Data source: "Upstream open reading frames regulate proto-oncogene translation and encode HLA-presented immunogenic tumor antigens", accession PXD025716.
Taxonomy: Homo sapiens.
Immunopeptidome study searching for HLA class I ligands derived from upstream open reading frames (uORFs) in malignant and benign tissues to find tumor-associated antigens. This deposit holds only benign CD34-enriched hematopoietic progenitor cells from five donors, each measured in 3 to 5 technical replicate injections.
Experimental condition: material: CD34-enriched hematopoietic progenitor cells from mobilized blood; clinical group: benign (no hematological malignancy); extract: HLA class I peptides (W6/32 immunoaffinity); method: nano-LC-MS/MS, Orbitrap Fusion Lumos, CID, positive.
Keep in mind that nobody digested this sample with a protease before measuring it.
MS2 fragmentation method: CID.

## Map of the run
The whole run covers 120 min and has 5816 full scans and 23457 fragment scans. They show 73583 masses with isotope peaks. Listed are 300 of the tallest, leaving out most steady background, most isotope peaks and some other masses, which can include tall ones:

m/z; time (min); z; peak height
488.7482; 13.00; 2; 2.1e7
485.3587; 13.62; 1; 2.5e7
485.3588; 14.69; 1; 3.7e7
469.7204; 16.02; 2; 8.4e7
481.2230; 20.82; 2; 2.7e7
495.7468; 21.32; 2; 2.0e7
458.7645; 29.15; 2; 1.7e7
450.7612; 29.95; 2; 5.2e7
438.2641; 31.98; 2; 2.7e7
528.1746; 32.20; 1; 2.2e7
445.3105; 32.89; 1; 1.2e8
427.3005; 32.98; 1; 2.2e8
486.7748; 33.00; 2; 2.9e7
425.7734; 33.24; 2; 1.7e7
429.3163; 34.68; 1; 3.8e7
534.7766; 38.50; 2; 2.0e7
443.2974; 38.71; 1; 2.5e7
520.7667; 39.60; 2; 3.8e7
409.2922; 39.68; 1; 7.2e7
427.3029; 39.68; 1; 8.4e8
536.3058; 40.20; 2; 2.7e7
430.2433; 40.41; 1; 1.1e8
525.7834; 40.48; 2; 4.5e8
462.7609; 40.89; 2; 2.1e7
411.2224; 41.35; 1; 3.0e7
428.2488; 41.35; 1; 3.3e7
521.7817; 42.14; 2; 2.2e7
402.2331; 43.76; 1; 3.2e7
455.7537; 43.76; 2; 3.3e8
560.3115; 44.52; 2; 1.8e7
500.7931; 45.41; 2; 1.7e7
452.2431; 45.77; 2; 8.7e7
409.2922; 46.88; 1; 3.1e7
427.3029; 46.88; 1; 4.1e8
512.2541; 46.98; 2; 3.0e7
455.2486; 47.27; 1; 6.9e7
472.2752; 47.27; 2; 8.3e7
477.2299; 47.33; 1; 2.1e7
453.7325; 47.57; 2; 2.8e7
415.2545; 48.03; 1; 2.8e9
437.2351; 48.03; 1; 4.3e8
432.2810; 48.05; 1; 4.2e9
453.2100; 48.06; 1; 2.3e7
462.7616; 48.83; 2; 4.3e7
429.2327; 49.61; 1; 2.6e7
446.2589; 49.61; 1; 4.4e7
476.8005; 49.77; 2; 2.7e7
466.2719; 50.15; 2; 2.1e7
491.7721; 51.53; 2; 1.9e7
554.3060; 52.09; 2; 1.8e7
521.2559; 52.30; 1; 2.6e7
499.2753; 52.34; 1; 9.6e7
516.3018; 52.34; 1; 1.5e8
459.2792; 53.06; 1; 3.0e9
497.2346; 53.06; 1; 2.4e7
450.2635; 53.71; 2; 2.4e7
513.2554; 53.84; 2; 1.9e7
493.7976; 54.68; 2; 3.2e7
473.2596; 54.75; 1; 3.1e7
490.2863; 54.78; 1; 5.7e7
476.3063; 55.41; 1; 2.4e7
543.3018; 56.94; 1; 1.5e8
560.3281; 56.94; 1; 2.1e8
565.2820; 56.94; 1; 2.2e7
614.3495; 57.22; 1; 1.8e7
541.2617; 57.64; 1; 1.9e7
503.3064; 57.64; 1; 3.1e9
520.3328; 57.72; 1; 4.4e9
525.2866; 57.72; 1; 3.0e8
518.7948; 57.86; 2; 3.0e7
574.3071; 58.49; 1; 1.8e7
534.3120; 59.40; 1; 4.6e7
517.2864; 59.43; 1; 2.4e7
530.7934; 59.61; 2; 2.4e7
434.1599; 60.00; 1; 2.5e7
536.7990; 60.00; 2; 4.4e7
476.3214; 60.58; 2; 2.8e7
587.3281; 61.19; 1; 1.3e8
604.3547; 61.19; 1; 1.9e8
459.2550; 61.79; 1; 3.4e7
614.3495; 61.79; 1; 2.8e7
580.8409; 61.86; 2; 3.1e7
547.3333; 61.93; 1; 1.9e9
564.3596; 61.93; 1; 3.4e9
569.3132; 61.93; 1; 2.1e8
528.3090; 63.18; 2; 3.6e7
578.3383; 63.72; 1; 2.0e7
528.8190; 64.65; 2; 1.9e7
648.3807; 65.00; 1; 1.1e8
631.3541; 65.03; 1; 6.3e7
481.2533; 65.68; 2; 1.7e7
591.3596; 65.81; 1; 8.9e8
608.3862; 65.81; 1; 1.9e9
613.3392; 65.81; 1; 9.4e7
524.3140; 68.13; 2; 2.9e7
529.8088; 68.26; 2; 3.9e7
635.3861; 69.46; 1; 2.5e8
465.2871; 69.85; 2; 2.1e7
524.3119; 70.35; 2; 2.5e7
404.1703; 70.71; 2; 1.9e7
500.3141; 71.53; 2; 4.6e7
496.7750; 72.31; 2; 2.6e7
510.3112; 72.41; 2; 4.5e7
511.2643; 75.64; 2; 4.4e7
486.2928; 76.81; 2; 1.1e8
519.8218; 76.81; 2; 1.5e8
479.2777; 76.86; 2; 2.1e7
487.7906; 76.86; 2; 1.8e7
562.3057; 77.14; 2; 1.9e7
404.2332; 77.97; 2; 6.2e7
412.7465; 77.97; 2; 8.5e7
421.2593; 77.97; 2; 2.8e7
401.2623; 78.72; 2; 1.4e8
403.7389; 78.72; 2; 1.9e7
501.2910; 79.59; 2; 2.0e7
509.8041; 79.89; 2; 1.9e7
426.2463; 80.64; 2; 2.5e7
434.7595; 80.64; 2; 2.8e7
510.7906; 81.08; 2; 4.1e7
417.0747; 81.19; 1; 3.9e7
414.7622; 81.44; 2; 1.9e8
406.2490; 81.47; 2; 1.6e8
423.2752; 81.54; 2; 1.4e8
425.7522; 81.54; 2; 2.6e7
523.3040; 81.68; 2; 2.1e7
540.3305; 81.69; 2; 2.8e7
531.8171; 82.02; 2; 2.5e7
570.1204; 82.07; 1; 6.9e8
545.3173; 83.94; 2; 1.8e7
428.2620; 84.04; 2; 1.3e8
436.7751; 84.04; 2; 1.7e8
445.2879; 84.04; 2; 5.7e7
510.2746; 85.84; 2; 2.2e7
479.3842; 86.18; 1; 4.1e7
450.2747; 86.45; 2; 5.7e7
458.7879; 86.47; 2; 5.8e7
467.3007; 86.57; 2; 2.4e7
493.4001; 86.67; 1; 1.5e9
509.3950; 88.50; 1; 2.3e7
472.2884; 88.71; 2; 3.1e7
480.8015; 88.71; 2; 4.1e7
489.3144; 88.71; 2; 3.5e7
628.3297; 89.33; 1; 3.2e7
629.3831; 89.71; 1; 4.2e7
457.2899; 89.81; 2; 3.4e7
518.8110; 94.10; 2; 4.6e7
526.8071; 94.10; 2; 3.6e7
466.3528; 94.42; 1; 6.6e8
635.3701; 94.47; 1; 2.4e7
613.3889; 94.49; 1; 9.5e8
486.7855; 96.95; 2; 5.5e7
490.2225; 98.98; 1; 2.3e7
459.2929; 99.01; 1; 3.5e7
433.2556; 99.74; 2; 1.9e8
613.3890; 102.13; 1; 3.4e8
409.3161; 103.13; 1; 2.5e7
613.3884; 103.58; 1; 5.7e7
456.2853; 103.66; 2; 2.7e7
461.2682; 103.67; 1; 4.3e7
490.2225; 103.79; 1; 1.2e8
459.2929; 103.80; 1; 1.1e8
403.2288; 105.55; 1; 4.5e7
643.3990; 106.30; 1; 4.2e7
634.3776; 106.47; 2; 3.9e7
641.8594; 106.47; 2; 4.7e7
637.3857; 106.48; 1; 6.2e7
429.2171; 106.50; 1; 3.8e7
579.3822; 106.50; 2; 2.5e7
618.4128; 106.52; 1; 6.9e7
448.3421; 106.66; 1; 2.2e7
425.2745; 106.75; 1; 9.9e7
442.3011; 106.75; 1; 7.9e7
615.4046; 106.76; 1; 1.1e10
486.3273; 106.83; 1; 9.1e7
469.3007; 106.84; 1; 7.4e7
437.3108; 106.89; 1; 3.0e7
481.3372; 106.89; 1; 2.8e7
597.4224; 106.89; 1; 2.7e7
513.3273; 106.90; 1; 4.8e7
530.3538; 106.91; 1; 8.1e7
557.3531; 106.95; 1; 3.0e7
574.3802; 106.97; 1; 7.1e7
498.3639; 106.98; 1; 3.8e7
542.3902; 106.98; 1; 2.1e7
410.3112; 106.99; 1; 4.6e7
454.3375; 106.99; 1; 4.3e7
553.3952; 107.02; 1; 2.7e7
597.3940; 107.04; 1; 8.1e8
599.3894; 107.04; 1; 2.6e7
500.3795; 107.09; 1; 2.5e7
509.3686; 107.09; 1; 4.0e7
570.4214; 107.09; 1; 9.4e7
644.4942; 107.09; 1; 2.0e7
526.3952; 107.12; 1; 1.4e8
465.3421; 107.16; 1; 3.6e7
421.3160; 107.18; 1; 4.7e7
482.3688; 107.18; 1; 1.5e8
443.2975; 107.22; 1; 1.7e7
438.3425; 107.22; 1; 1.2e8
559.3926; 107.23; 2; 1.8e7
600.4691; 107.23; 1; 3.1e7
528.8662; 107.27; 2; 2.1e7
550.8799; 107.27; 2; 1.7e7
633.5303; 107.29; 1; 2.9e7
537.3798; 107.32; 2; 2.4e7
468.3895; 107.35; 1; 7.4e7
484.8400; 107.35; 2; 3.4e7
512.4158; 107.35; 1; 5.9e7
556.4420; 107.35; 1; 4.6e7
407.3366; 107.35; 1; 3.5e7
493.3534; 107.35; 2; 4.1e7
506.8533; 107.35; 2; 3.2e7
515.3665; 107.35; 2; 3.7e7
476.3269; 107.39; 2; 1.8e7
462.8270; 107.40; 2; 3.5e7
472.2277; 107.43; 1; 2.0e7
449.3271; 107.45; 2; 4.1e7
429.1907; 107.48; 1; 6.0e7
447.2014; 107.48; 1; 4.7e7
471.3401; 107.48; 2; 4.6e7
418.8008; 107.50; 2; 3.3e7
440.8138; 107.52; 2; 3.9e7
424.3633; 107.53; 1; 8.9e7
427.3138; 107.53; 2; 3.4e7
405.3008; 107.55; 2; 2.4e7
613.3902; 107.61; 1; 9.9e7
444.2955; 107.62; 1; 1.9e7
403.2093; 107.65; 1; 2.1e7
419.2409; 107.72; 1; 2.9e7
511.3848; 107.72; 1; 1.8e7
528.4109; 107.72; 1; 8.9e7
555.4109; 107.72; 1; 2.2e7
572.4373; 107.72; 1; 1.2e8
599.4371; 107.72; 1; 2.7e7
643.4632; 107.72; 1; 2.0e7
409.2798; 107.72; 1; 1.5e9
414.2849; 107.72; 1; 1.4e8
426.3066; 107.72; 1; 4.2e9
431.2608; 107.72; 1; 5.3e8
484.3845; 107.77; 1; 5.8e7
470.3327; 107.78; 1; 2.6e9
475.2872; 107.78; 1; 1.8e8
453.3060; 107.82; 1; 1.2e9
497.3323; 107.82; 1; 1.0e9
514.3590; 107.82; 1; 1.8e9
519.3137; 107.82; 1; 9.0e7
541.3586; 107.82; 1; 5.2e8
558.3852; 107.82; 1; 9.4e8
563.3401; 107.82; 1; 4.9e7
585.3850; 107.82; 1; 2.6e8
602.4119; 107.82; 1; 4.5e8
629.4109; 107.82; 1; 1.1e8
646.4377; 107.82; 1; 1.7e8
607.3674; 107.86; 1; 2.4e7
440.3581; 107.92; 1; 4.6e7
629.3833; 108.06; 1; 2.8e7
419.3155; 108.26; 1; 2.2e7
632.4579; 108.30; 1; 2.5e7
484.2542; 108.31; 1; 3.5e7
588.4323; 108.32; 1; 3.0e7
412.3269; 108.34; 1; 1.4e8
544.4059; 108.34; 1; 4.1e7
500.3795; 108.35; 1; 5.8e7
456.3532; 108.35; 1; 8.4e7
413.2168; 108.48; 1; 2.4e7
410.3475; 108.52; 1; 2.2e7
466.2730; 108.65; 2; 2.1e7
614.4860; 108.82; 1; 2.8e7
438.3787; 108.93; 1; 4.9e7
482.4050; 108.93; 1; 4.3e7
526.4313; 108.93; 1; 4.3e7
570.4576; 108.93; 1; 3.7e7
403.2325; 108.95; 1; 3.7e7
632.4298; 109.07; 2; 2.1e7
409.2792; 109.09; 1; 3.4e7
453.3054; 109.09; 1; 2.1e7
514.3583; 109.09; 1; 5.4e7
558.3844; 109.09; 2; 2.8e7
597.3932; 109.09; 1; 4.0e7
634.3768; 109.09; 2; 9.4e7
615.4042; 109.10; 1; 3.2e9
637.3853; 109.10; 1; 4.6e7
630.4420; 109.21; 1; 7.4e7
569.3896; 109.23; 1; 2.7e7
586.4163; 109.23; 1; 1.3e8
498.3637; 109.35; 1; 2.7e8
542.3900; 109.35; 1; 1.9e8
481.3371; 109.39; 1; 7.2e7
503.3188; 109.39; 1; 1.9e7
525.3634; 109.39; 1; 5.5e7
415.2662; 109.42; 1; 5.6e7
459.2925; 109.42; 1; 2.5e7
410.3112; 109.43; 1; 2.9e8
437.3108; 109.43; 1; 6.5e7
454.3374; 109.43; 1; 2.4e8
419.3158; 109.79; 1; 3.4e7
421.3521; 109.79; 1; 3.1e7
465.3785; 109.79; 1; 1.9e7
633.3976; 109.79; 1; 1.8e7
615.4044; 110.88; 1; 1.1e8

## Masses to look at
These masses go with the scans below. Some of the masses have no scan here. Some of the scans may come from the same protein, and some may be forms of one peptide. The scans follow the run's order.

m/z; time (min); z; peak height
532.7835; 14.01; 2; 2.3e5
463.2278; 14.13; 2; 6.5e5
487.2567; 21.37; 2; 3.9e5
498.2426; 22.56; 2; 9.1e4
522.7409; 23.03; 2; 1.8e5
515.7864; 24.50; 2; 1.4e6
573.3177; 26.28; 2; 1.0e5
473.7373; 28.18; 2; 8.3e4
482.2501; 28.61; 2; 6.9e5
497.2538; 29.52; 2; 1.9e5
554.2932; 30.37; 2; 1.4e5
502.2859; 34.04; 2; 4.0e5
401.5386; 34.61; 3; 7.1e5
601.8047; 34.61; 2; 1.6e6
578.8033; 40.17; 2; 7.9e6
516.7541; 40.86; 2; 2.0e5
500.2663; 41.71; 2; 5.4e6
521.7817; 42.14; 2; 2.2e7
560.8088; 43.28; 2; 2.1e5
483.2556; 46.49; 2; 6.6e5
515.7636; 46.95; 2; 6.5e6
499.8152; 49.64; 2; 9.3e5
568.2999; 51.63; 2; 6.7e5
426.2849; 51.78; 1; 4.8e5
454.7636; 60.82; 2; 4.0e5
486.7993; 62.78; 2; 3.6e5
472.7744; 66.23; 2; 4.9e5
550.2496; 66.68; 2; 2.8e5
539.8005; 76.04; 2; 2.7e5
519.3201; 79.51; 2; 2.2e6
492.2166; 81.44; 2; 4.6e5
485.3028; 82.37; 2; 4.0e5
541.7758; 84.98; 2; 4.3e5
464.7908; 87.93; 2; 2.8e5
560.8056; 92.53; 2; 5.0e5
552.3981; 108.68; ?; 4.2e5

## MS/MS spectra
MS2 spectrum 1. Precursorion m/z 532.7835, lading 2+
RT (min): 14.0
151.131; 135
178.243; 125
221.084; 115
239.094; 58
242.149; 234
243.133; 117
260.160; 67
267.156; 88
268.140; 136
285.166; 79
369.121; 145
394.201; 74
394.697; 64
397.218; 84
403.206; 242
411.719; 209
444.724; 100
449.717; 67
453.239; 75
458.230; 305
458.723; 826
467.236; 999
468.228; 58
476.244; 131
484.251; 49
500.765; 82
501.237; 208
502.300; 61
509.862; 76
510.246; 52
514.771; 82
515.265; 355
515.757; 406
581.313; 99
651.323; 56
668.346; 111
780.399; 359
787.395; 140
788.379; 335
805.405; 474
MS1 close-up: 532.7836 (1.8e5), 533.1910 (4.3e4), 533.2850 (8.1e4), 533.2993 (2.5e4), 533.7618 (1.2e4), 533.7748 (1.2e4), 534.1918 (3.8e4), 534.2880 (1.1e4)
Match: QRPQASHQL
Reliability: 0.99
Protein: Uroporphyrinogen decarboxylase (UROD, P06132)
Identified fragments:
242.149  y(2)-H2O
243.133  y(2)-NH3
260.160  y(2)
267.156  b(2)-H2O
268.140  b(2)-NH3
285.166  b(2)
394.201  b(7)-H2O 2+
394.697  b(7)-NH3 2+
397.218  y(3)
403.206  b(7) 2+
458.230  b(8)-H2O 2+
458.723  b(8)-NH3 2+
467.236  b(8) 2+
484.251  y(4)
581.313  b(5)
651.323  b(6)-NH3
668.346  b(6)
780.399  y(7)
787.395  b(7)-H2O
788.379  b(7)-NH3
805.405  b(7)

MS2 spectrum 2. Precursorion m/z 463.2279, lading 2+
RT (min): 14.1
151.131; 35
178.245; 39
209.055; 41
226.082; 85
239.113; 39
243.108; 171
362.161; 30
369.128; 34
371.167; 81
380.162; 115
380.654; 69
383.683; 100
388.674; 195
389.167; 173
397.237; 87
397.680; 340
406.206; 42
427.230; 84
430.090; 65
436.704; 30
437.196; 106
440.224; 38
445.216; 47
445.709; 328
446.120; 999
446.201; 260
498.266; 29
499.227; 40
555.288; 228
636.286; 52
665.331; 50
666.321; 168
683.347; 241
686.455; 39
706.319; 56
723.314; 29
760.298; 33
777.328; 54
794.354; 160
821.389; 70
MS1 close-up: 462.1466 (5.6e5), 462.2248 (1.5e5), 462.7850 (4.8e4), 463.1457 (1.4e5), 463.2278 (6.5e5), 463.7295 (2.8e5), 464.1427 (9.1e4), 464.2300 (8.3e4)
Match: NQQGAHSAL
Reliability: 0.99
Protein: Matrin-3 (MATR3, P43243)
Identified fragments:
226.082  b(2)-NH3
243.108  b(2)
362.161  b(7) 2+
371.167  b(3)
388.674  b(8)-H2O 2+
389.167  b(8)-NH3 2+
397.680  b(8) 2+
406.206  y(8) 2+
427.230  y(4)
498.266  y(5)
499.227  b(5)
555.288  y(6)
636.286  b(6)
665.331  y(7)-H2O
666.321  y(7)-NH3
683.347  y(7)
723.314  b(7)
777.328  b(8)-NH3
794.354  b(8)

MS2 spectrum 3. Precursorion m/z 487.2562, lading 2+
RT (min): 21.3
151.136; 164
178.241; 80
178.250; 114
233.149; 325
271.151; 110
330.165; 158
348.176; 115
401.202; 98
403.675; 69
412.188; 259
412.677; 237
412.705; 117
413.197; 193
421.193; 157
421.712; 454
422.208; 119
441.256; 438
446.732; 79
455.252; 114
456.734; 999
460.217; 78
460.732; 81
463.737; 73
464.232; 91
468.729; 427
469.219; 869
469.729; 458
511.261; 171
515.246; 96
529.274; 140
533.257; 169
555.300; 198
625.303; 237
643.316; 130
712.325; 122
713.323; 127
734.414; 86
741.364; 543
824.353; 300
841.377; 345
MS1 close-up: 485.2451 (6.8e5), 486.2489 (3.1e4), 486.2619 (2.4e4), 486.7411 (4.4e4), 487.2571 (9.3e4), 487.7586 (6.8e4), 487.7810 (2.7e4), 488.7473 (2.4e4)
Match: NRAVNGETL
Reliability: 0.95
Protein: Centrosomal protein of 170 kDa (CEP170, Q5SW79)
Identified fragments:
233.149  y(2)
271.151  b(2)
401.202  y(4)-H2O
412.705  b(8)-H2O 2+
413.197  b(8)-NH3 2+
421.712  b(8) 2+
441.256  b(4)
515.246  y(5)-H2O
533.257  y(5)
555.300  b(5)
741.364  b(7)

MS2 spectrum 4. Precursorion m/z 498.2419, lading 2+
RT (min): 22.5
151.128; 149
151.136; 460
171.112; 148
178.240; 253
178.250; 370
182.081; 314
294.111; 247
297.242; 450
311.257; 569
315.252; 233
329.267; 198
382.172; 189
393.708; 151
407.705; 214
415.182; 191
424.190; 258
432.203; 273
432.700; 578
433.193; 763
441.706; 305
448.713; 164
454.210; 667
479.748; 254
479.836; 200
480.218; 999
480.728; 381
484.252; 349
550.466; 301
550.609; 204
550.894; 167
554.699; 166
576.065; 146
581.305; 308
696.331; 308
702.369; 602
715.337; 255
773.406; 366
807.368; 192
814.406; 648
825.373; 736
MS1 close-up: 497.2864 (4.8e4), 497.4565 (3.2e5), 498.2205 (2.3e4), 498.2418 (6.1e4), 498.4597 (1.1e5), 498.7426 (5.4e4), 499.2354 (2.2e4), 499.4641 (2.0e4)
Match: VAEDGSRVY
Reliability: 0.99
Protein: TraB domain-containing protein (TRABD, Q9H4I3)
Identified fragments:
171.112  b(2)
182.081  y(1)
407.705  b(8) 2+
415.182  b(4)
448.713  y(8) 2+
581.305  y(5)
696.331  y(6)
715.337  b(7)
807.368  y(7)-H2O
814.406  b(8)
825.373  y(7)

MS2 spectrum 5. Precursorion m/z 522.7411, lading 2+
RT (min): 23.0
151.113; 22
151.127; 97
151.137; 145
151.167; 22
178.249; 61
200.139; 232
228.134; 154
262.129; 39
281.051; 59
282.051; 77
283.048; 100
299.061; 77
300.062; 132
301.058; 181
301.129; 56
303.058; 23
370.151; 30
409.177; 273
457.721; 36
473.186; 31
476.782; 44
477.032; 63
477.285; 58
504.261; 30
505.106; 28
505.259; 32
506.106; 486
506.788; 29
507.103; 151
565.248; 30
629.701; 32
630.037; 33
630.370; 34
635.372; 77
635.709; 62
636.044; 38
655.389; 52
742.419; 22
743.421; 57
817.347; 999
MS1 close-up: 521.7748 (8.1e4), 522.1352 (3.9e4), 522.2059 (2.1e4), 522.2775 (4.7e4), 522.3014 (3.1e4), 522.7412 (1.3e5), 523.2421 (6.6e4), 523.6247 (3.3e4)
Match: unassigned

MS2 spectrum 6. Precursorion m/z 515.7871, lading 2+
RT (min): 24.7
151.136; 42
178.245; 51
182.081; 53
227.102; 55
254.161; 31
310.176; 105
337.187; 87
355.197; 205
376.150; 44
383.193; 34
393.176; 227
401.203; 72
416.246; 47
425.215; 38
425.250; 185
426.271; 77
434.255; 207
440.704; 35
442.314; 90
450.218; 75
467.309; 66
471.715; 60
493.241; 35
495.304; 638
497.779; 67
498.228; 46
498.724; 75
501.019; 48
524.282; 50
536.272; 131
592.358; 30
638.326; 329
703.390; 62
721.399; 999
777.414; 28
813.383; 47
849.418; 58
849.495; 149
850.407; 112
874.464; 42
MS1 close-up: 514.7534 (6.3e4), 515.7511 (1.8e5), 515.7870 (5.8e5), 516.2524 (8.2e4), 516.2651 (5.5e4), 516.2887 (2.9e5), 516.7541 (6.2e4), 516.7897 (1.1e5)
Match: RPAGLPEKY
Reliability: 0.99
Protein: Serum amyloid A-1 protein (SAA1, P0DJI8) (or a close relative)
Identified fragments:
182.081  y(1)
227.102  int. PE
254.161  b(2)
310.176  y(2)
337.187  int. PEK-H2O
355.197  int. PEK
416.246  b(8)-H2O 2+
425.250  b(8) 2+
467.309  a(5)
495.304  b(5)
536.272  y(4)
592.358  b(6)
703.390  b(7)-H2O
721.399  b(7)
777.414  y(7)
849.495  b(8)
874.464  y(8)

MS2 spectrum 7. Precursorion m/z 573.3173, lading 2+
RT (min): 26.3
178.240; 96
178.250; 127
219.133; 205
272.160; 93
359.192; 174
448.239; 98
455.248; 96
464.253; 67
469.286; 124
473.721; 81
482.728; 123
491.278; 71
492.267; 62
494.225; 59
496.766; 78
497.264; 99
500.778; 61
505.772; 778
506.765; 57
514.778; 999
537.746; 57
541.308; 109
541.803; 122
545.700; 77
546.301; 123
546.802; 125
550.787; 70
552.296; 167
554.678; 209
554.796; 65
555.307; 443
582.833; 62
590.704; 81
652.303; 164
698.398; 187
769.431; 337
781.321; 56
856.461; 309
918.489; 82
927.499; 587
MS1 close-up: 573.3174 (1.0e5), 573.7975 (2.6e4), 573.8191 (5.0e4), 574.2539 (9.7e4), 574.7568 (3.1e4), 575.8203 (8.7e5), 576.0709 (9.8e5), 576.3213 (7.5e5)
Match: ARLQTQASATV
Reliability: 0.99
Protein: Vigilin (HDLBP, Q00341)
Identified fragments:
219.133  y(2)
272.160  y(3)-H2O
359.192  y(4)-H2O
448.239  y(5)
455.248  b(9)-H2O 2+
464.253  b(9) 2+
469.286  b(4)
505.772  b(10)-H2O 2+
514.778  b(10) 2+
698.398  b(6)
769.431  b(7)
856.461  b(8)
918.489  y(9)
927.499  b(9)

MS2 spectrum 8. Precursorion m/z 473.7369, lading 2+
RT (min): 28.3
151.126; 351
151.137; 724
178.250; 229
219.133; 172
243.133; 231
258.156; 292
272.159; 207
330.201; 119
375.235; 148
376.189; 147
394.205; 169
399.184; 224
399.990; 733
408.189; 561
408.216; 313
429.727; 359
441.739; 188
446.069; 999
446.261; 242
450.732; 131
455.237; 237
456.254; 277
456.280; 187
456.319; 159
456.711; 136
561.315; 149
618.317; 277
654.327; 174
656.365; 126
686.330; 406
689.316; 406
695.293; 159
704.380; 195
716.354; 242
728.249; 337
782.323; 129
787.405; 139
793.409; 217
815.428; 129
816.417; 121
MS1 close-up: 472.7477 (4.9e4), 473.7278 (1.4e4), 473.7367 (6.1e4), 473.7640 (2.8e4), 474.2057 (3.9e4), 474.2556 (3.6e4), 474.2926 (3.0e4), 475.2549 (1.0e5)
Match: TRSPPM[+15.9949]EL
Reliability: 0.60
Alternatives: anything else 0.40
Protein: RISC-loading complex subunit TARBP2 (TARBP2, Q15633), if the peptide is right
Identified fragments:
243.133  y(2)-H2O
258.156  b(2)
399.184  b(7)-H2O 2+
408.189  b(7) 2+
441.739  precursor-CH4SO 2+
686.330  b(6)
689.316  y(6)

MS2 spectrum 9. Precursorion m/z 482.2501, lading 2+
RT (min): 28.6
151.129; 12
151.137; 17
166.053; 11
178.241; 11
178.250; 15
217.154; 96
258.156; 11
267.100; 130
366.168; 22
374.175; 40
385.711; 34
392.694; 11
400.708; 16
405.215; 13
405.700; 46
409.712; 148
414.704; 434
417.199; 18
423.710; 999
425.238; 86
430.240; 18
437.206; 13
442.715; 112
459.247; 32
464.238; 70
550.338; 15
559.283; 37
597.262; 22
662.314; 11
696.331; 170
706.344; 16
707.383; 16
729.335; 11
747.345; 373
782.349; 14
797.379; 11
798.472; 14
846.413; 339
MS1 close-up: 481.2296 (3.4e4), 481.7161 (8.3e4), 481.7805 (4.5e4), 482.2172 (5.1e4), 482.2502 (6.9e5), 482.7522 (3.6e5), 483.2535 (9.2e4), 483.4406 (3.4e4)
Match: TRATEGMVV
Reliability: 0.99
Protein: Proteasome subunit beta type-7 (PSMB7, Q99436)
Identified fragments:
217.154  y(2)
258.156  b(2)
374.175  b(7) 2+
405.215  y(4)
414.704  b(8)-H2O 2+
423.710  b(8) 2+
430.240  b(4)
559.283  b(5)
706.344  y(7)
729.335  b(7)-H2O
747.345  b(7)
846.413  b(8)
Probable co-eluting peptide: NADPQAVTM[+15.9949], 2+, precursor 481.72. Ions: y(1) 166.053, y(2) 267.100, y(3) 366.168, y(4) 437.206, b(6) 597.262, y(6) 662.314, b(7) 696.331, b(8) 797.379

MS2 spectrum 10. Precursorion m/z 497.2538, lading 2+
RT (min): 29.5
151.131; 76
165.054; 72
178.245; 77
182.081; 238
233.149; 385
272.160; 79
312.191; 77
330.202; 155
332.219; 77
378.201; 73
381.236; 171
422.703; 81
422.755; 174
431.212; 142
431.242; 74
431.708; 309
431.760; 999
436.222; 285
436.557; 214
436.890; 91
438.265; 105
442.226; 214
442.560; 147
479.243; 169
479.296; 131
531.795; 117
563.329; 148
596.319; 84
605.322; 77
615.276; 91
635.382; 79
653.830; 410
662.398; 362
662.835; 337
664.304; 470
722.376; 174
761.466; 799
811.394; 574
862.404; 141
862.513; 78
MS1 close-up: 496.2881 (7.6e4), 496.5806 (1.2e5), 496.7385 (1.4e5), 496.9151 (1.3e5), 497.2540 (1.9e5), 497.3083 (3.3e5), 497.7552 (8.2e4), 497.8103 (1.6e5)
Match: PHPGSSTPTL
Reliability: 0.99
Protein: Rho guanine nucleotide exchange factor 40 (ARHGEF40, Q8TER5)
Identified fragments:
233.149  y(2)
312.191  y(3)-H2O
330.202  y(3)
422.703  b(9)-H2O 2+
431.708  b(9) 2+
664.304  b(7)
862.404  b(9)
Probable co-eluting peptide: KPTHVVVTL, 2+, precursor 497.31. Ions: y(3) 332.219, b(5) 563.329, b(6) 662.398, b(7) 761.466, b(8) 862.513

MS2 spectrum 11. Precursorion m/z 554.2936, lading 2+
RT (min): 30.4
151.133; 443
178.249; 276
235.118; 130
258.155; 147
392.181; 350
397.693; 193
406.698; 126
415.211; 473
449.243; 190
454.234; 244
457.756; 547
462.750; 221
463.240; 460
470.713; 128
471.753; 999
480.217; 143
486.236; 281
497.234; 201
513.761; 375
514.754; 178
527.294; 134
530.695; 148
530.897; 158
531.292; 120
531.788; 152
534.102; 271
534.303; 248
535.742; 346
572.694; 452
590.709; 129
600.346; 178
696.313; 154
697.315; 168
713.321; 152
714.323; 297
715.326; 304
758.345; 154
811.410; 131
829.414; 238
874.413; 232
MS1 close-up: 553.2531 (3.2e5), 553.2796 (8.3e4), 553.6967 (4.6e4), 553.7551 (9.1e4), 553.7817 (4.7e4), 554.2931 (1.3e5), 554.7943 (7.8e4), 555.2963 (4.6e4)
Match: TRVDKNDIF
Reliability: 0.99
Protein: DNA-directed RNA polymerase II subunit RPB7 (POLR2G, P62487)
Identified fragments:
258.155  b(2)
406.698  b(7)-NH3 2+
415.211  b(7) 2+
462.750  b(8)-H2O 2+
463.240  b(8)-NH3 2+
471.753  b(8) 2+
600.346  b(5)
811.410  b(7)-H2O
829.414  b(7)

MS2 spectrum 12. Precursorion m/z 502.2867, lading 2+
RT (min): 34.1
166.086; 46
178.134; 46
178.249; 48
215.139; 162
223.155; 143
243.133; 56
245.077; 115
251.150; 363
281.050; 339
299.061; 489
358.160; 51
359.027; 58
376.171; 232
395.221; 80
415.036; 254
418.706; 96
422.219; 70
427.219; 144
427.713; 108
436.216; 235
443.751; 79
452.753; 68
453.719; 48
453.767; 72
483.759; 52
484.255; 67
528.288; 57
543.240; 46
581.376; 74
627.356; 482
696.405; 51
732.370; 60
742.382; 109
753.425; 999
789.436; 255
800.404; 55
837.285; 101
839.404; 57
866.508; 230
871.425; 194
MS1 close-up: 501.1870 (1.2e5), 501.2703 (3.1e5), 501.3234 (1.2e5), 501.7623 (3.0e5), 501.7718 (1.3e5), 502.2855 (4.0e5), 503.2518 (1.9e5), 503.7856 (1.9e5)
Match: HLGDRPIPV
Reliability: 0.99
Protein: TraB domain-containing protein (TRABD, Q9H4I3)
Identified fragments:
215.139  y(2)
223.155  a(2)
251.150  b(2)
395.221  b(7) 2+
443.751  b(8) 2+
581.376  y(5)
696.405  y(6)
753.425  y(7)
789.436  b(7)
866.508  y(8)
Probable co-eluting peptide: NRVSAVDEL, 2+, precursor 501.76. Ions: y(3) 376.171, b(5) 528.288, b(6) 627.356, b(7) 742.382, b(8) 871.425

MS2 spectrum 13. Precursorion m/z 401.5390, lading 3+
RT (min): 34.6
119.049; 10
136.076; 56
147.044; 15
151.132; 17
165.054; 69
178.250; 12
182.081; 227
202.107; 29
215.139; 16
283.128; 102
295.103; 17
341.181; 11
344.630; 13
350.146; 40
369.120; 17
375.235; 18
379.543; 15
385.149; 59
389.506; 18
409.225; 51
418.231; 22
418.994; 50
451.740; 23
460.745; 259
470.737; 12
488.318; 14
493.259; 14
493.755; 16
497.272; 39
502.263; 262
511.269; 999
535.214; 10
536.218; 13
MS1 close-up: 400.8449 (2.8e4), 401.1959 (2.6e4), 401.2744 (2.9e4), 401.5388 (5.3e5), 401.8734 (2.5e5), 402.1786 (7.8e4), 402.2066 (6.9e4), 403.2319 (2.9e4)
Match: HPDEKSIITY
Reliability: 0.90
Protein: Spectrin beta chain, non-erythrocytic 1 (SPTBN1, Q01082)
Identified fragments:
136.076  imm(Y)
182.081  y(1)
215.139  int. IT
283.128  y(2)
350.146  b(3)
418.231  y(7)-H2O 2+
451.740  b(8)-H2O 2+
460.745  b(8) 2+
502.263  b(9)-H2O 2+
511.269  b(9) 2+

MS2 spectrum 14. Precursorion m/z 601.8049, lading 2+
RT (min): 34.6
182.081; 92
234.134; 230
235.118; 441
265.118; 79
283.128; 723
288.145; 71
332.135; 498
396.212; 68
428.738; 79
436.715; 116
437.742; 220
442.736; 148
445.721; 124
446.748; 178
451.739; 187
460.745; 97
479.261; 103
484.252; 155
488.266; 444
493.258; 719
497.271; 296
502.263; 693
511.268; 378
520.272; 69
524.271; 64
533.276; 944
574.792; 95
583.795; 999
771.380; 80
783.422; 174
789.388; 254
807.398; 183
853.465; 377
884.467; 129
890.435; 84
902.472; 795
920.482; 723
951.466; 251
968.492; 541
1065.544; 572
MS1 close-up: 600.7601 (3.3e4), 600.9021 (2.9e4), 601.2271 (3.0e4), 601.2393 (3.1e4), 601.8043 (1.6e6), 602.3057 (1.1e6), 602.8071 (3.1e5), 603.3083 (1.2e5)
The same neutral mass as scan 13, at another charge and at about the same time. The peaks in common include scan 13's b(8) 2+, b(9) 2+, y(1) and y(2).
Match: HPDEKSIITY
Reliability: 0.99
Protein: Spectrin beta chain, non-erythrocytic 1 (SPTBN1, Q01082)
Identified fragments:
182.081  y(1)
235.118  b(2)
265.118  y(2)-H2O
283.128  y(2)
332.135  b(3)-H2O
396.212  y(3)
451.739  b(8)-H2O 2+
460.745  b(8) 2+
502.263  b(9)-H2O 2+
511.268  b(9) 2+
524.271  y(9)-H2O 2+
533.276  y(9) 2+
789.388  b(7)-H2O
807.398  b(7)
853.465  y(7)
902.472  b(8)-H2O
920.482  b(8)
951.466  y(8)-NH3
968.492  y(8)
1065.544  y(9)

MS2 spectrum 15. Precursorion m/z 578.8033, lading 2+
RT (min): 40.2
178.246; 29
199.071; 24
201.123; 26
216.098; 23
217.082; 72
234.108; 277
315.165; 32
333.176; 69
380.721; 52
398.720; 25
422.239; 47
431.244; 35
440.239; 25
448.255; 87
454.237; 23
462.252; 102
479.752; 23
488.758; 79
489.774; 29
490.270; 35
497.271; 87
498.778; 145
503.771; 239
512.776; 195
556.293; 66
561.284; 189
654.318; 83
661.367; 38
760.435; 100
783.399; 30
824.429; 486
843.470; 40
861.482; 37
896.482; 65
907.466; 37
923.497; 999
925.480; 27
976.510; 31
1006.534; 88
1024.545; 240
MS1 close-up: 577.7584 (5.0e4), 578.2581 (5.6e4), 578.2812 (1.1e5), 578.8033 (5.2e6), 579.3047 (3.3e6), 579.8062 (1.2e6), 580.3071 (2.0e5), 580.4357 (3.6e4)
Match: YPIEHGIITN
Reliability: 0.95
Protein: Actin, alpha cardiac muscle 1 (ACTC1, P68032) (or a close relative)
Identified fragments:
216.098  y(2)-H2O
217.082  y(2)-NH3
234.108  y(2)
462.252  b(8) 2+
488.758  y(9)-NH3 2+
497.271  y(9) 2+
503.771  b(9)-H2O 2+
512.776  b(9) 2+
783.399  y(7)
896.482  y(8)
923.497  b(8)
976.510  y(9)-NH3
1006.534  b(9)-H2O
1024.545  b(9)

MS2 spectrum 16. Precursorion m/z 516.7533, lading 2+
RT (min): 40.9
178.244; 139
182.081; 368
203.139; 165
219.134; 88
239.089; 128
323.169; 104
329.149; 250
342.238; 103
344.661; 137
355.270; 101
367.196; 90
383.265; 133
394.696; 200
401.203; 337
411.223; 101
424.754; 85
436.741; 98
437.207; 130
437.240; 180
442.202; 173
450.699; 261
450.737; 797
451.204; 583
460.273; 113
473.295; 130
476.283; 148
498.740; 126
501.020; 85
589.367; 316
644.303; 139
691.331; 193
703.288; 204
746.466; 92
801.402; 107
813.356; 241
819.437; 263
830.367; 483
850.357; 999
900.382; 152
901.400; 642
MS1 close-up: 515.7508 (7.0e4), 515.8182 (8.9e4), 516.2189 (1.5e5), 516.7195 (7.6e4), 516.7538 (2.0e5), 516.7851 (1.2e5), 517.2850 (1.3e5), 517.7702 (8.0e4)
Match: YHETLGEAL
Reliability: 0.90
Protein: Transmembrane 9 superfamily member 3 (TM9SF3, Q9HD45)
Identified fragments:
203.139  y(2)
401.203  int. ETLG
442.202  b(8)-H2O 2+
451.204  b(8) 2+
644.303  b(5)
830.367  b(7)
901.400  b(8)

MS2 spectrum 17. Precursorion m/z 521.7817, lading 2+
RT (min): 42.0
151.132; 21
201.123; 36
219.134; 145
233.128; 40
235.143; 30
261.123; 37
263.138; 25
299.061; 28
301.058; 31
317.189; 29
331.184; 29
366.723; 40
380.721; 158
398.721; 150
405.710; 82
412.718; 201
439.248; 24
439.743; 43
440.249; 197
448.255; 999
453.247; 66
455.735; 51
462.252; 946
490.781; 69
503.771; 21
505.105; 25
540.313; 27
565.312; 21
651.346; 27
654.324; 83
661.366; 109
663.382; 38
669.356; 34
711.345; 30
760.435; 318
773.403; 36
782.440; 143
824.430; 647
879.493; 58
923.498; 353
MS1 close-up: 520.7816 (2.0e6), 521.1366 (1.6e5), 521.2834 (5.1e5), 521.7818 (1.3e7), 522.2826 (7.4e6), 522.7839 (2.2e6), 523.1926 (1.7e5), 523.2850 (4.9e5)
Relative to scan 15, the neutral mass is about 114.04 Da lighter. Recurring here: that scan's b(8) and b(8) 2+. Moved by the same mass, divided by the ion's charge: scan 15's y(7) to 669.356 (y(6) here), y(8) to 782.440 (y(7) here), y(9) 2+ to 440.249 (y(8) 2+ here).
Match: YPIEHGIIT
Reliability: 0.98
Protein: Actin, alpha cardiac muscle 1 (ACTC1, P68032) (or a close relative)
Identified fragments:
233.128  a(2)
261.123  b(2)
405.710  b(7) 2+
440.249  y(8) 2+
453.247  b(8)-H2O 2+
462.252  b(8) 2+
540.313  y(5)
651.346  y(6)-H2O
669.356  y(6)
782.440  y(7)
879.493  y(8)
923.498  b(8)

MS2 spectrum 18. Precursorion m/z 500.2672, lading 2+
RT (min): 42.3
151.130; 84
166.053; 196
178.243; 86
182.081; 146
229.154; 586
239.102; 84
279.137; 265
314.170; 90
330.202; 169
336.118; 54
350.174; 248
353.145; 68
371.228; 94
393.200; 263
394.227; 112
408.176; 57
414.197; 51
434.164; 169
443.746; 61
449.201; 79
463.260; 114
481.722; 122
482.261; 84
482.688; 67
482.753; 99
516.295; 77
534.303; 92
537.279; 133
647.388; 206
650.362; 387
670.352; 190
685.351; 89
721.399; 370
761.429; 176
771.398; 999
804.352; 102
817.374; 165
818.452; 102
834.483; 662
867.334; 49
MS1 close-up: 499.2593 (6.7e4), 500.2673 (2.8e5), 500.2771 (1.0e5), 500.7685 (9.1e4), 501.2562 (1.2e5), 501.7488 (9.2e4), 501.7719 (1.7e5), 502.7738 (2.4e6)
Match: THAVQIALM[+15.9949]
Reliability: 0.95
Protein: Guanylate cyclase soluble subunit alpha-1 (GUCY1A1, Q02108)
Identified fragments:
166.053  y(1)
279.137  y(2)
350.174  y(3)
463.260  y(4)
537.279  b(5)
650.362  b(6)
721.399  b(7)
761.429  y(7)
834.483  b(8)
Probable co-eluting peptide: VPHSIINGY, 2+, precursor 500.27. Ions: y(1) 182.081, y(2) 239.102, y(3) 353.145, b(5) 534.303, b(6) 647.388, b(8) 818.452

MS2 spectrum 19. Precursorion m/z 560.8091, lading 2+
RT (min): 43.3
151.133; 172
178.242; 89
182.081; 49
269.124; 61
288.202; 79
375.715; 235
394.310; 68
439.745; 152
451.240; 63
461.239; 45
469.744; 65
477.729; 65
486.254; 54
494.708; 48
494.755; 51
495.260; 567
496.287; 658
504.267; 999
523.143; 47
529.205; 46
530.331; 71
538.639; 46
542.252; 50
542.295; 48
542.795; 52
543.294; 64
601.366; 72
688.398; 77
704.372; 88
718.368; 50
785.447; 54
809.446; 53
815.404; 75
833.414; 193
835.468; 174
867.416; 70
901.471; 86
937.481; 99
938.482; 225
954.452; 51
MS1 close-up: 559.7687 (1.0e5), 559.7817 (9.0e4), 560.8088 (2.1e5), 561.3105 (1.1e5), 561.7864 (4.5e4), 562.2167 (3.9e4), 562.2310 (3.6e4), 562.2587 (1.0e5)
Match: ERFSALERL
Reliability: 0.99
Protein: Spectrin beta chain, non-erythrocytic 1 (SPTBN1, Q01082)
Identified fragments:
269.124  b(2)-NH3
288.202  y(2)
486.254  b(8)-H2O 2+
495.260  b(8) 2+
496.287  y(8) 2+
530.331  y(4)
601.366  y(5)
688.398  y(6)
704.372  b(6)
815.404  b(7)-H2O
833.414  b(7)
835.468  y(7)

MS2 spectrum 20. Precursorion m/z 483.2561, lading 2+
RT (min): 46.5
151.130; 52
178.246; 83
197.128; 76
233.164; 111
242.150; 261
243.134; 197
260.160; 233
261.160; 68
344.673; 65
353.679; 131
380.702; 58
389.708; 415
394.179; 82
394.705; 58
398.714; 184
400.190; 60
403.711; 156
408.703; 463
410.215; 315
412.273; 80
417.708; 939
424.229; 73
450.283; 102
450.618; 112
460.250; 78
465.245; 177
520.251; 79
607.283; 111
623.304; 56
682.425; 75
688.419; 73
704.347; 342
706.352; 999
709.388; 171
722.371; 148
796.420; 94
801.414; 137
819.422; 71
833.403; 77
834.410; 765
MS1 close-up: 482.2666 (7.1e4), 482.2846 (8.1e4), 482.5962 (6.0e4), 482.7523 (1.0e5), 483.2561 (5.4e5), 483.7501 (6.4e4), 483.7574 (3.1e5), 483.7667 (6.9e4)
Match: TRDFSVQI
Reliability: 0.95
Protein: Vigilin (HDLBP, Q00341)
Identified fragments:
242.150  y(2)-H2O
243.134  y(2)-NH3
260.160  y(2)
344.673  b(6)-H2O 2+
353.679  b(6) 2+
408.703  b(7)-H2O 2+
417.708  b(7) 2+
520.251  b(4)
607.283  b(5)
706.352  b(6)
834.410  b(7)

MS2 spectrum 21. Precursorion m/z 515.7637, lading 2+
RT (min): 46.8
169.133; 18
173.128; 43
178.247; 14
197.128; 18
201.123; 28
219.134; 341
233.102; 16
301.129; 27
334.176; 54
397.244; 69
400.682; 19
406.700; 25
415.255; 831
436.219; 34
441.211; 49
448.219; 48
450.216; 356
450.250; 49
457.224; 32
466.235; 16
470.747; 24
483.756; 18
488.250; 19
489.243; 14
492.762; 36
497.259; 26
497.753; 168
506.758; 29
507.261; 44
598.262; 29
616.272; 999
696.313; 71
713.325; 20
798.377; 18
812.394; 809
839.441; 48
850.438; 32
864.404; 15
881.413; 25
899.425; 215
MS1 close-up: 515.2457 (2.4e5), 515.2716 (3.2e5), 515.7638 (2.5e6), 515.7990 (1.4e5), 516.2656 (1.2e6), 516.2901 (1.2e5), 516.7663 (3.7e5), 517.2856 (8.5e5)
Match: YHSEVPVSL
Reliability: 0.99
Protein: Spectrin beta chain, non-erythrocytic 1 (SPTBN1, Q01082)
Identified fragments:
169.133  int. VP-CO
197.128  int. VP
201.123  y(2)-H2O
219.134  y(2)
301.129  b(2)
397.244  y(4)-H2O
406.700  b(7) 2+
415.255  y(4)
441.211  b(8)-H2O 2+
450.216  b(8) 2+
506.758  precursor-H2O 2+
598.262  b(5)-H2O
616.272  b(5)
713.325  b(6)
812.394  b(7)
881.413  b(8)-H2O
899.425  b(8)

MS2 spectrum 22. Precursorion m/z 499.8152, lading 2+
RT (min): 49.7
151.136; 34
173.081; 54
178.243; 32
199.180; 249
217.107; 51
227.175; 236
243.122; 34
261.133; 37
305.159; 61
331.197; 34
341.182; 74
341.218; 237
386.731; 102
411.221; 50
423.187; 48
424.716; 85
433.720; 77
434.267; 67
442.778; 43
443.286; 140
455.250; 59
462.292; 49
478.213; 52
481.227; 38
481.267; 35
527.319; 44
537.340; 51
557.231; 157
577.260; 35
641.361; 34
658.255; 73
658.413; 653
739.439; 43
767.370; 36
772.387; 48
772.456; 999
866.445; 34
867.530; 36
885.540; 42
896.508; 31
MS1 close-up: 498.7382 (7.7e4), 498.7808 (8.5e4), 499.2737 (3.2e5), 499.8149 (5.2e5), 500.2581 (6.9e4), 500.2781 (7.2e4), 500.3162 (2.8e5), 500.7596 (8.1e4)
Match: ILNPVTTKL
Reliability: 0.99
Protein: RNA exonuclease 5 (REXO5, Q96IC2)
Identified fragments:
199.180  a(2)
227.175  b(2)
331.197  int. TTK
341.218  b(3)
386.731  y(7) 2+
434.267  b(8) 2+
462.292  y(4)
527.319  int. PVTTK
537.340  b(5)
658.413  y(6)
739.439  b(7)
772.456  y(7)
867.530  b(8)
885.540  y(8)

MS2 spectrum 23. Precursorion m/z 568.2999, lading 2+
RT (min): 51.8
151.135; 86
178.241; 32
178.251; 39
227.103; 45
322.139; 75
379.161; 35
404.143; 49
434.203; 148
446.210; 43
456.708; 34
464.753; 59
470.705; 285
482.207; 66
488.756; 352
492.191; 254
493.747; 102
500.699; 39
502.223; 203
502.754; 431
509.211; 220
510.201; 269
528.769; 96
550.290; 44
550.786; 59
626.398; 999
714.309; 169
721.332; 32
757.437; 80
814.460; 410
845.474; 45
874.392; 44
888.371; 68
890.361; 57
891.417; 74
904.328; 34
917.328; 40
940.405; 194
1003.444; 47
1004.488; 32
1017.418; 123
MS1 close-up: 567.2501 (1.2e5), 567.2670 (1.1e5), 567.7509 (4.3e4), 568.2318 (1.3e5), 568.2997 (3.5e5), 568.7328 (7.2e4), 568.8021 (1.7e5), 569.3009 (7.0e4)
Match: TGYGMPRQIL
Reliability: 0.99
Protein: Transgelin-2 (TAGLN2, P37802)
Identified fragments:
322.139  b(3)
379.161  b(4)
446.210  b(8) 2+
482.207  a(5)
492.191  b(5)-H2O
493.747  b(9)-H2O 2+
502.754  b(9) 2+
510.201  b(5)
626.398  y(5)
757.437  y(6)
814.460  y(7)
874.392  b(8)-NH3
891.417  b(8)
1004.488  b(9)

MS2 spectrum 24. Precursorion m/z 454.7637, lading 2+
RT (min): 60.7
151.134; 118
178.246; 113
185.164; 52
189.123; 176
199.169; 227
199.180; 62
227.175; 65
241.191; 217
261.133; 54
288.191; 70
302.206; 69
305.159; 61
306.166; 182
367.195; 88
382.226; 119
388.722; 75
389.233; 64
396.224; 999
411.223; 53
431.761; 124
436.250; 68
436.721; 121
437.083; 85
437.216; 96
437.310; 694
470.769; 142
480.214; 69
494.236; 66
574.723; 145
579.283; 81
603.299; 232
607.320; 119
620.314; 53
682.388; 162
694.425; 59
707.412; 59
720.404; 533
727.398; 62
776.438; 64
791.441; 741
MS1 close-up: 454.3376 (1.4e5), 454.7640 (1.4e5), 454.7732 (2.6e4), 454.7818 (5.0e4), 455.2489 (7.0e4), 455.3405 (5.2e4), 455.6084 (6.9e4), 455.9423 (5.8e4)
Match: DHIGALLAV
Reliability: 0.99
Protein: Exocyst complex component 3 (EXOC3, O60645)
Identified fragments:
189.123  y(2)
199.180  int. LL-CO
227.175  int. LL
302.206  y(3)
396.224  b(8) 2+
494.236  b(5)
607.320  b(6)
720.404  b(7)
791.441  b(8)

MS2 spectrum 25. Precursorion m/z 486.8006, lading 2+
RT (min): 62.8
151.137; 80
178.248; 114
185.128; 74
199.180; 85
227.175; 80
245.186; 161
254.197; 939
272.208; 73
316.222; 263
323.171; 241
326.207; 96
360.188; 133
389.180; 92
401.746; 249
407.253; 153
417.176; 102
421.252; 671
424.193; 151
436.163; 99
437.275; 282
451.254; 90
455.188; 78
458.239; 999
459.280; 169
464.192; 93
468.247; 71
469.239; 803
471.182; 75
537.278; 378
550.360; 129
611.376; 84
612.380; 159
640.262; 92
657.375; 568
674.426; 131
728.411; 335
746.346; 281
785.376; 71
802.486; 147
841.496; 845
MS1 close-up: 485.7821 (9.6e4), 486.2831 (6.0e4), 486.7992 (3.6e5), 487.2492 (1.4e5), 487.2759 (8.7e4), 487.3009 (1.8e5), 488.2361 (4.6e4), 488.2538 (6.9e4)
Match: GLQKMVALL
Reliability: 0.99
Protein: Catenin beta-1 (CTNNB1, P35222)
Identified fragments:
227.175  y(2)-H2O
245.186  y(2)
316.222  y(3)
401.746  y(7) 2+
421.252  b(8) 2+
657.375  b(6)
674.426  y(6)
728.411  b(7)
802.486  y(7)
841.496  b(8)

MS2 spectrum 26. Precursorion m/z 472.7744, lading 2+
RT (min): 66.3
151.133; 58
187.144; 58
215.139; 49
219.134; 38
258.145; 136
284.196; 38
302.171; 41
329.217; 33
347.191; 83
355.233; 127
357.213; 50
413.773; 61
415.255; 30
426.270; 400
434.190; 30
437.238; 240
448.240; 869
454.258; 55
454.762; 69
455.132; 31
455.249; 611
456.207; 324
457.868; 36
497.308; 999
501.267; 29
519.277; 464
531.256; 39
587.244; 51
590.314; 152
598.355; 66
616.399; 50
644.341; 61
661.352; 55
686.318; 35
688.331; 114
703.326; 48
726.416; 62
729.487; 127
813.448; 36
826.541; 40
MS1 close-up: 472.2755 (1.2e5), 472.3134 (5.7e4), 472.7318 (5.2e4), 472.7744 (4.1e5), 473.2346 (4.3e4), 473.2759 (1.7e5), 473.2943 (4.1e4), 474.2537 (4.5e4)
Match: GLLAAATQSL
Reliability: 0.99
Protein: Matrin-3 (MATR3, P43243)
Identified fragments:
219.134  y(2)
284.196  b(3)
347.191  y(3)
355.233  b(4)
426.270  b(5)
448.240  y(4)
497.308  b(6)
501.267  y(5)-H2O
519.277  y(5)
590.314  y(6)
598.355  b(7)
661.352  y(7)
726.416  b(8)
813.448  b(9)

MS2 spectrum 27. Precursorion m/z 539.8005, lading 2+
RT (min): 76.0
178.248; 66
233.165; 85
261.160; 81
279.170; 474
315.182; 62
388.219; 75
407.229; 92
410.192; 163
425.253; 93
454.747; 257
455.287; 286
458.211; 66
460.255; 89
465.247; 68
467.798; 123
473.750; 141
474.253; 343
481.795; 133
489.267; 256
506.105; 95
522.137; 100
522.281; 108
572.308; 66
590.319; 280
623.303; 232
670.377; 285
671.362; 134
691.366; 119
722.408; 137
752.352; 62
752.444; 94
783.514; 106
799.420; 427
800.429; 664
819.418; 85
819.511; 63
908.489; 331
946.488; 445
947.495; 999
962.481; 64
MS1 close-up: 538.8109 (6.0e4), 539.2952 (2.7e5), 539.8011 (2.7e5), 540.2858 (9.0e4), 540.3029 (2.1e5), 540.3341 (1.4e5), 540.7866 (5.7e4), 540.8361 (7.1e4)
Match: GLWKDSLFL
Reliability: 0.99
Protein: Protein GPR107 (GPR107, Q5VW38)
Identified fragments:
261.160  y(2)-H2O
279.170  y(2)
315.182  int. WK
454.747  y(7) 2+
465.247  b(8)-H2O 2+
474.253  b(8) 2+
722.408  y(6)
800.429  b(7)
908.489  y(7)
947.495  b(8)
Probable co-eluting peptide: VLLESEQFL, 2+, precursor 539.29. Ions: y(3) 407.229, b(4) 455.287, y(5) 623.303, b(6) 671.362, b(7) 799.420, b(8) 946.488

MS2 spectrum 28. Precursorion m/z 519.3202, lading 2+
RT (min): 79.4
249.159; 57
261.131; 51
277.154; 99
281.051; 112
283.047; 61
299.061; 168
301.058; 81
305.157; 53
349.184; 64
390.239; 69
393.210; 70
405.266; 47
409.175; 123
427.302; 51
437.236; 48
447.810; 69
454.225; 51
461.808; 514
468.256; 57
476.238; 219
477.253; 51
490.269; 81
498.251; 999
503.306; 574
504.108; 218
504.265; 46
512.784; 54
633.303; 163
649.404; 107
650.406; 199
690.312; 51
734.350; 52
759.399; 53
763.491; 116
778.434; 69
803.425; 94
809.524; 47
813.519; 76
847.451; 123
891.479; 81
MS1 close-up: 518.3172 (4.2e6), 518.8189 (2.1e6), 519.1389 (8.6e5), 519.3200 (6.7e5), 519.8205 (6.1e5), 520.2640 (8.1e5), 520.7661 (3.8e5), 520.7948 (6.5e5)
Match: no reliable match

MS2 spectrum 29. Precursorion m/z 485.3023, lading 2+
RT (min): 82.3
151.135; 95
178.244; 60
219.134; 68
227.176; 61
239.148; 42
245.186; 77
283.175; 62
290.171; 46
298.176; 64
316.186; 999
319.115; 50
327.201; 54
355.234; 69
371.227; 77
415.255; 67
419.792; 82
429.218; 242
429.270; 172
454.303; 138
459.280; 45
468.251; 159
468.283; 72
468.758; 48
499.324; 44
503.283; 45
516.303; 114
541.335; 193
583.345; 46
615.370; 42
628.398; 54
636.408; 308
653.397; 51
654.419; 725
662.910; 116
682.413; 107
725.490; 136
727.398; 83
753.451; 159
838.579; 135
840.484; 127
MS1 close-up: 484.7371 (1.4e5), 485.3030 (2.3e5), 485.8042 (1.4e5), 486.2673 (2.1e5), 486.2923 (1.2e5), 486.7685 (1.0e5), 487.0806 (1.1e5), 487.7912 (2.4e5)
Match: ILQVSIPSL
Reliability: 0.99
Protein: Liprin-beta-1 (PPFIBP1, Q86W92)
Identified fragments:
219.134  y(2)
227.176  b(2)
298.176  y(3)-H2O
316.186  y(3)
355.234  b(3)
429.270  y(4)
454.303  b(4)
516.303  y(5)
541.335  b(5)
615.370  y(6)
636.408  b(6)-H2O
654.419  b(6)

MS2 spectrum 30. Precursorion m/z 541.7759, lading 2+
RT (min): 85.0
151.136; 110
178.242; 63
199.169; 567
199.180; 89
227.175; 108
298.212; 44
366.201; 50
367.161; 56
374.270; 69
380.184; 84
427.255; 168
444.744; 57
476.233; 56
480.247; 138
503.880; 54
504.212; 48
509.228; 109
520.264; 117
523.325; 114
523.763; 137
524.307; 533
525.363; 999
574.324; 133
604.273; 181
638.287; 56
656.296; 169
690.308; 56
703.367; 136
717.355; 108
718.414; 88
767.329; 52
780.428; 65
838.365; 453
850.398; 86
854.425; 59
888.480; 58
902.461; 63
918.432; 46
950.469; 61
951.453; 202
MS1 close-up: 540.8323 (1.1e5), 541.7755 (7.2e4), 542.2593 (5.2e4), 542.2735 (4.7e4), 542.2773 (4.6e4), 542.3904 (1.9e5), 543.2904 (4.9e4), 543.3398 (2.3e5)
Match: ILAEFEM[+15.9949]TL
Reliability: 0.99
Protein: Bargin (BARGIN, Q6ZT62) (or a close relative)
Identified fragments:
199.180  a(2)
227.175  b(2)
298.212  b(3)
380.184  y(3)
427.255  b(4)
509.228  y(4)
574.324  b(5)
638.287  y(5)-H2O
656.296  y(5)
703.367  b(6)
767.329  y(6)-H2O
838.365  y(7)-H2O
850.398  b(7)
951.453  b(8)
Probable co-eluting peptide: NFDNILNSF, 2+, precursor 542.26. Ions: y(3) 367.161, y(4) 480.247, b(5) 604.273, b(6) 717.355, b(8) 918.432

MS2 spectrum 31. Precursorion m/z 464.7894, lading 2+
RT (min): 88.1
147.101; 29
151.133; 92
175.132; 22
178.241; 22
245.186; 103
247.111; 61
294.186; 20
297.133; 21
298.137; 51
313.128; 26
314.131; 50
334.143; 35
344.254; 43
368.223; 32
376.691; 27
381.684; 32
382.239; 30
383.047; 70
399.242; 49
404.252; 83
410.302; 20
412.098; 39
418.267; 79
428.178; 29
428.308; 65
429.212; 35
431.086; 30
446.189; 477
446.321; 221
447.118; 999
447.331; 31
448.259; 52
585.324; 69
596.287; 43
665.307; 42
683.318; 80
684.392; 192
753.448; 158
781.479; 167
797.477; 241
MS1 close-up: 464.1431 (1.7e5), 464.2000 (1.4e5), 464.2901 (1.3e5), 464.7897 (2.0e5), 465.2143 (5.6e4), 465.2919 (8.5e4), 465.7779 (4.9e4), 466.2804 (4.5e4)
Match: ALADTLVLL
Reliability: 0.75
Alternatives: NWKRVLL 0.05; anything else 0.20
Protein: Nociceptin receptor (OPRL1, P41146), if the peptide is right
Identified fragments under the best match:
245.186  y(2)
344.254  y(3)
585.324  b(6)
684.392  b(7)
797.477  b(8)

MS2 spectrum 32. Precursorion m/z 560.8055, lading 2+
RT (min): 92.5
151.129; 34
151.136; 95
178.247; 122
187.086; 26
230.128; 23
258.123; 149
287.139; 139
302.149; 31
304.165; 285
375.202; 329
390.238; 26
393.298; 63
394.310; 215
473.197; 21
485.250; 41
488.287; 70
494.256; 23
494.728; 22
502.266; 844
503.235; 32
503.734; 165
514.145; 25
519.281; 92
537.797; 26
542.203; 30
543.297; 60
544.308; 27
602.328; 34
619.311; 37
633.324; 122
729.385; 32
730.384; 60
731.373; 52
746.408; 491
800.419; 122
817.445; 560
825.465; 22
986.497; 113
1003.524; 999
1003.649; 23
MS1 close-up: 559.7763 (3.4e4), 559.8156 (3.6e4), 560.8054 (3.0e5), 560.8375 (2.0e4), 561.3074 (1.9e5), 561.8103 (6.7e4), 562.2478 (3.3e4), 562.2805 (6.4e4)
Match: YLLENLAWV
Reliability: 0.60
Alternatives: YLLENIAWV 0.35
Protein: Sister chromatid cohesion protein PDS5 homolog A (PDS5A, Q29RF7) (or a close relative)
Identified fragments under the best match:
230.128  int. AW-CO
258.123  int. AW
304.165  y(2)
375.202  y(3)
390.238  b(3)
485.250  int. NLAW
488.287  y(4)
519.281  b(4)
602.328  y(5)
633.324  b(5)
729.385  b(6)-NH3
731.373  y(6)
746.408  b(6)
800.419  b(7)-NH3
817.445  b(7)
986.497  b(8)-NH3
1003.524  b(8)

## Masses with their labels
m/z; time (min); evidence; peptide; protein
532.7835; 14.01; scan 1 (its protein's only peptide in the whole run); QRPQASHQL; UROD (rests on one peptide)
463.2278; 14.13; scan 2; NQQGAHSAL; MATR3
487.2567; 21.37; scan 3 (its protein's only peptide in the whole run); NRAVNGETL; CEP170 (rests on one peptide)
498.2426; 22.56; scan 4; VAEDGSRVY; TRABD
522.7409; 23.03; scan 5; no label; -
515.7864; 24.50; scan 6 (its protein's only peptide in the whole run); RPAGLPEKY; SAA1 (or a close relative) (rests on one peptide)
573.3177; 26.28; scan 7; ARLQTQASATV; HDLBP
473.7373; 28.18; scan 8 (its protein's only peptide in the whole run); TRSPPM[+15.9949]EL (uncertain); TARBP2, if the peptide is right (rests on one peptide)
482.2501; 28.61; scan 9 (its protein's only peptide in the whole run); TRATEGMVV; PSMB7 (rests on one peptide)
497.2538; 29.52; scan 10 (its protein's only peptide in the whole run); PHPGSSTPTL; ARHGEF40 (rests on one peptide)
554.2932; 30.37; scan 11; TRVDKNDIF; POLR2G
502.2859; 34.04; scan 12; HLGDRPIPV; TRABD
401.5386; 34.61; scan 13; HPDEKSIITY; SPTBN1
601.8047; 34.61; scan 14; HPDEKSIITY; SPTBN1
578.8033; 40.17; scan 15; YPIEHGIITN; ACTC1 (or a close relative)
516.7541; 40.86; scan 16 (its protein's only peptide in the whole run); YHETLGEAL; TM9SF3 (rests on one peptide)
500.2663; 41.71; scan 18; THAVQIALM[+15.9949]; GUCY1A1
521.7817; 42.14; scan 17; YPIEHGIIT; ACTC1 (or a close relative)
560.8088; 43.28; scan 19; ERFSALERL; SPTBN1
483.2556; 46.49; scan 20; TRDFSVQI; HDLBP
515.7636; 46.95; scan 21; YHSEVPVSL; SPTBN1
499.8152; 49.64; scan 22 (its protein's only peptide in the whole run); ILNPVTTKL; REXO5 (rests on one peptide)
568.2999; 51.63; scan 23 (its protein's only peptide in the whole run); TGYGMPRQIL; TAGLN2 (rests on one peptide)
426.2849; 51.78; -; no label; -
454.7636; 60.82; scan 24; DHIGALLAV; EXOC3
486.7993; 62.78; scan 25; GLQKMVALL; CTNNB1
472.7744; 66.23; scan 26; GLLAAATQSL; MATR3
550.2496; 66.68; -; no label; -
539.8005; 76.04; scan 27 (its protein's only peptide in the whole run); GLWKDSLFL; GPR107 (rests on one peptide)
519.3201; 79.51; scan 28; no label; -
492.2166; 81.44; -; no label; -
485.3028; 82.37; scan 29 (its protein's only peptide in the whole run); ILQVSIPSL; PPFIBP1 (rests on one peptide)
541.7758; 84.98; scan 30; ILAEFEM[+15.9949]TL; BARGIN (or a close relative)
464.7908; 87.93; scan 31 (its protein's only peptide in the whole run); ALADTLVLL (uncertain); OPRL1, if the peptide is right (rests on one peptide)
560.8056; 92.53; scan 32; YLLENLAWV (I or L uncertain); PDS5A (or a close relative)
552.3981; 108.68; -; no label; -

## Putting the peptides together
- Scans 2 and 26: 2 peptides of Matrin-3 (MATR3, P43243). These scans cover residues 27-36 and 65-73 of its 847 residues.
- Scans 4 and 12: 2 peptides of TraB domain-containing protein (TRABD, Q9H4I3). These scans cover residues 68-76 and 187-195 of its 376 residues.
- Scans 7 and 20: 2 peptides of Vigilin (HDLBP, Q00341). These scans cover residues 145-155 and 900-907 of its 1268 residues.
- Scans 13, 14, 19 and 21: 3 peptides of Spectrin beta chain, non-erythrocytic 1 (SPTBN1, Q01082). These scans cover residues 260-269, 2071-2079 and 2249-2257 of its 2364 residues.
- Scans 15 and 17: 2 peptides of Actin, alpha cardiac muscle 1 (ACTC1, P68032). These scans cover residues 71-80 of its 377 residues. Each could also come from a close relative.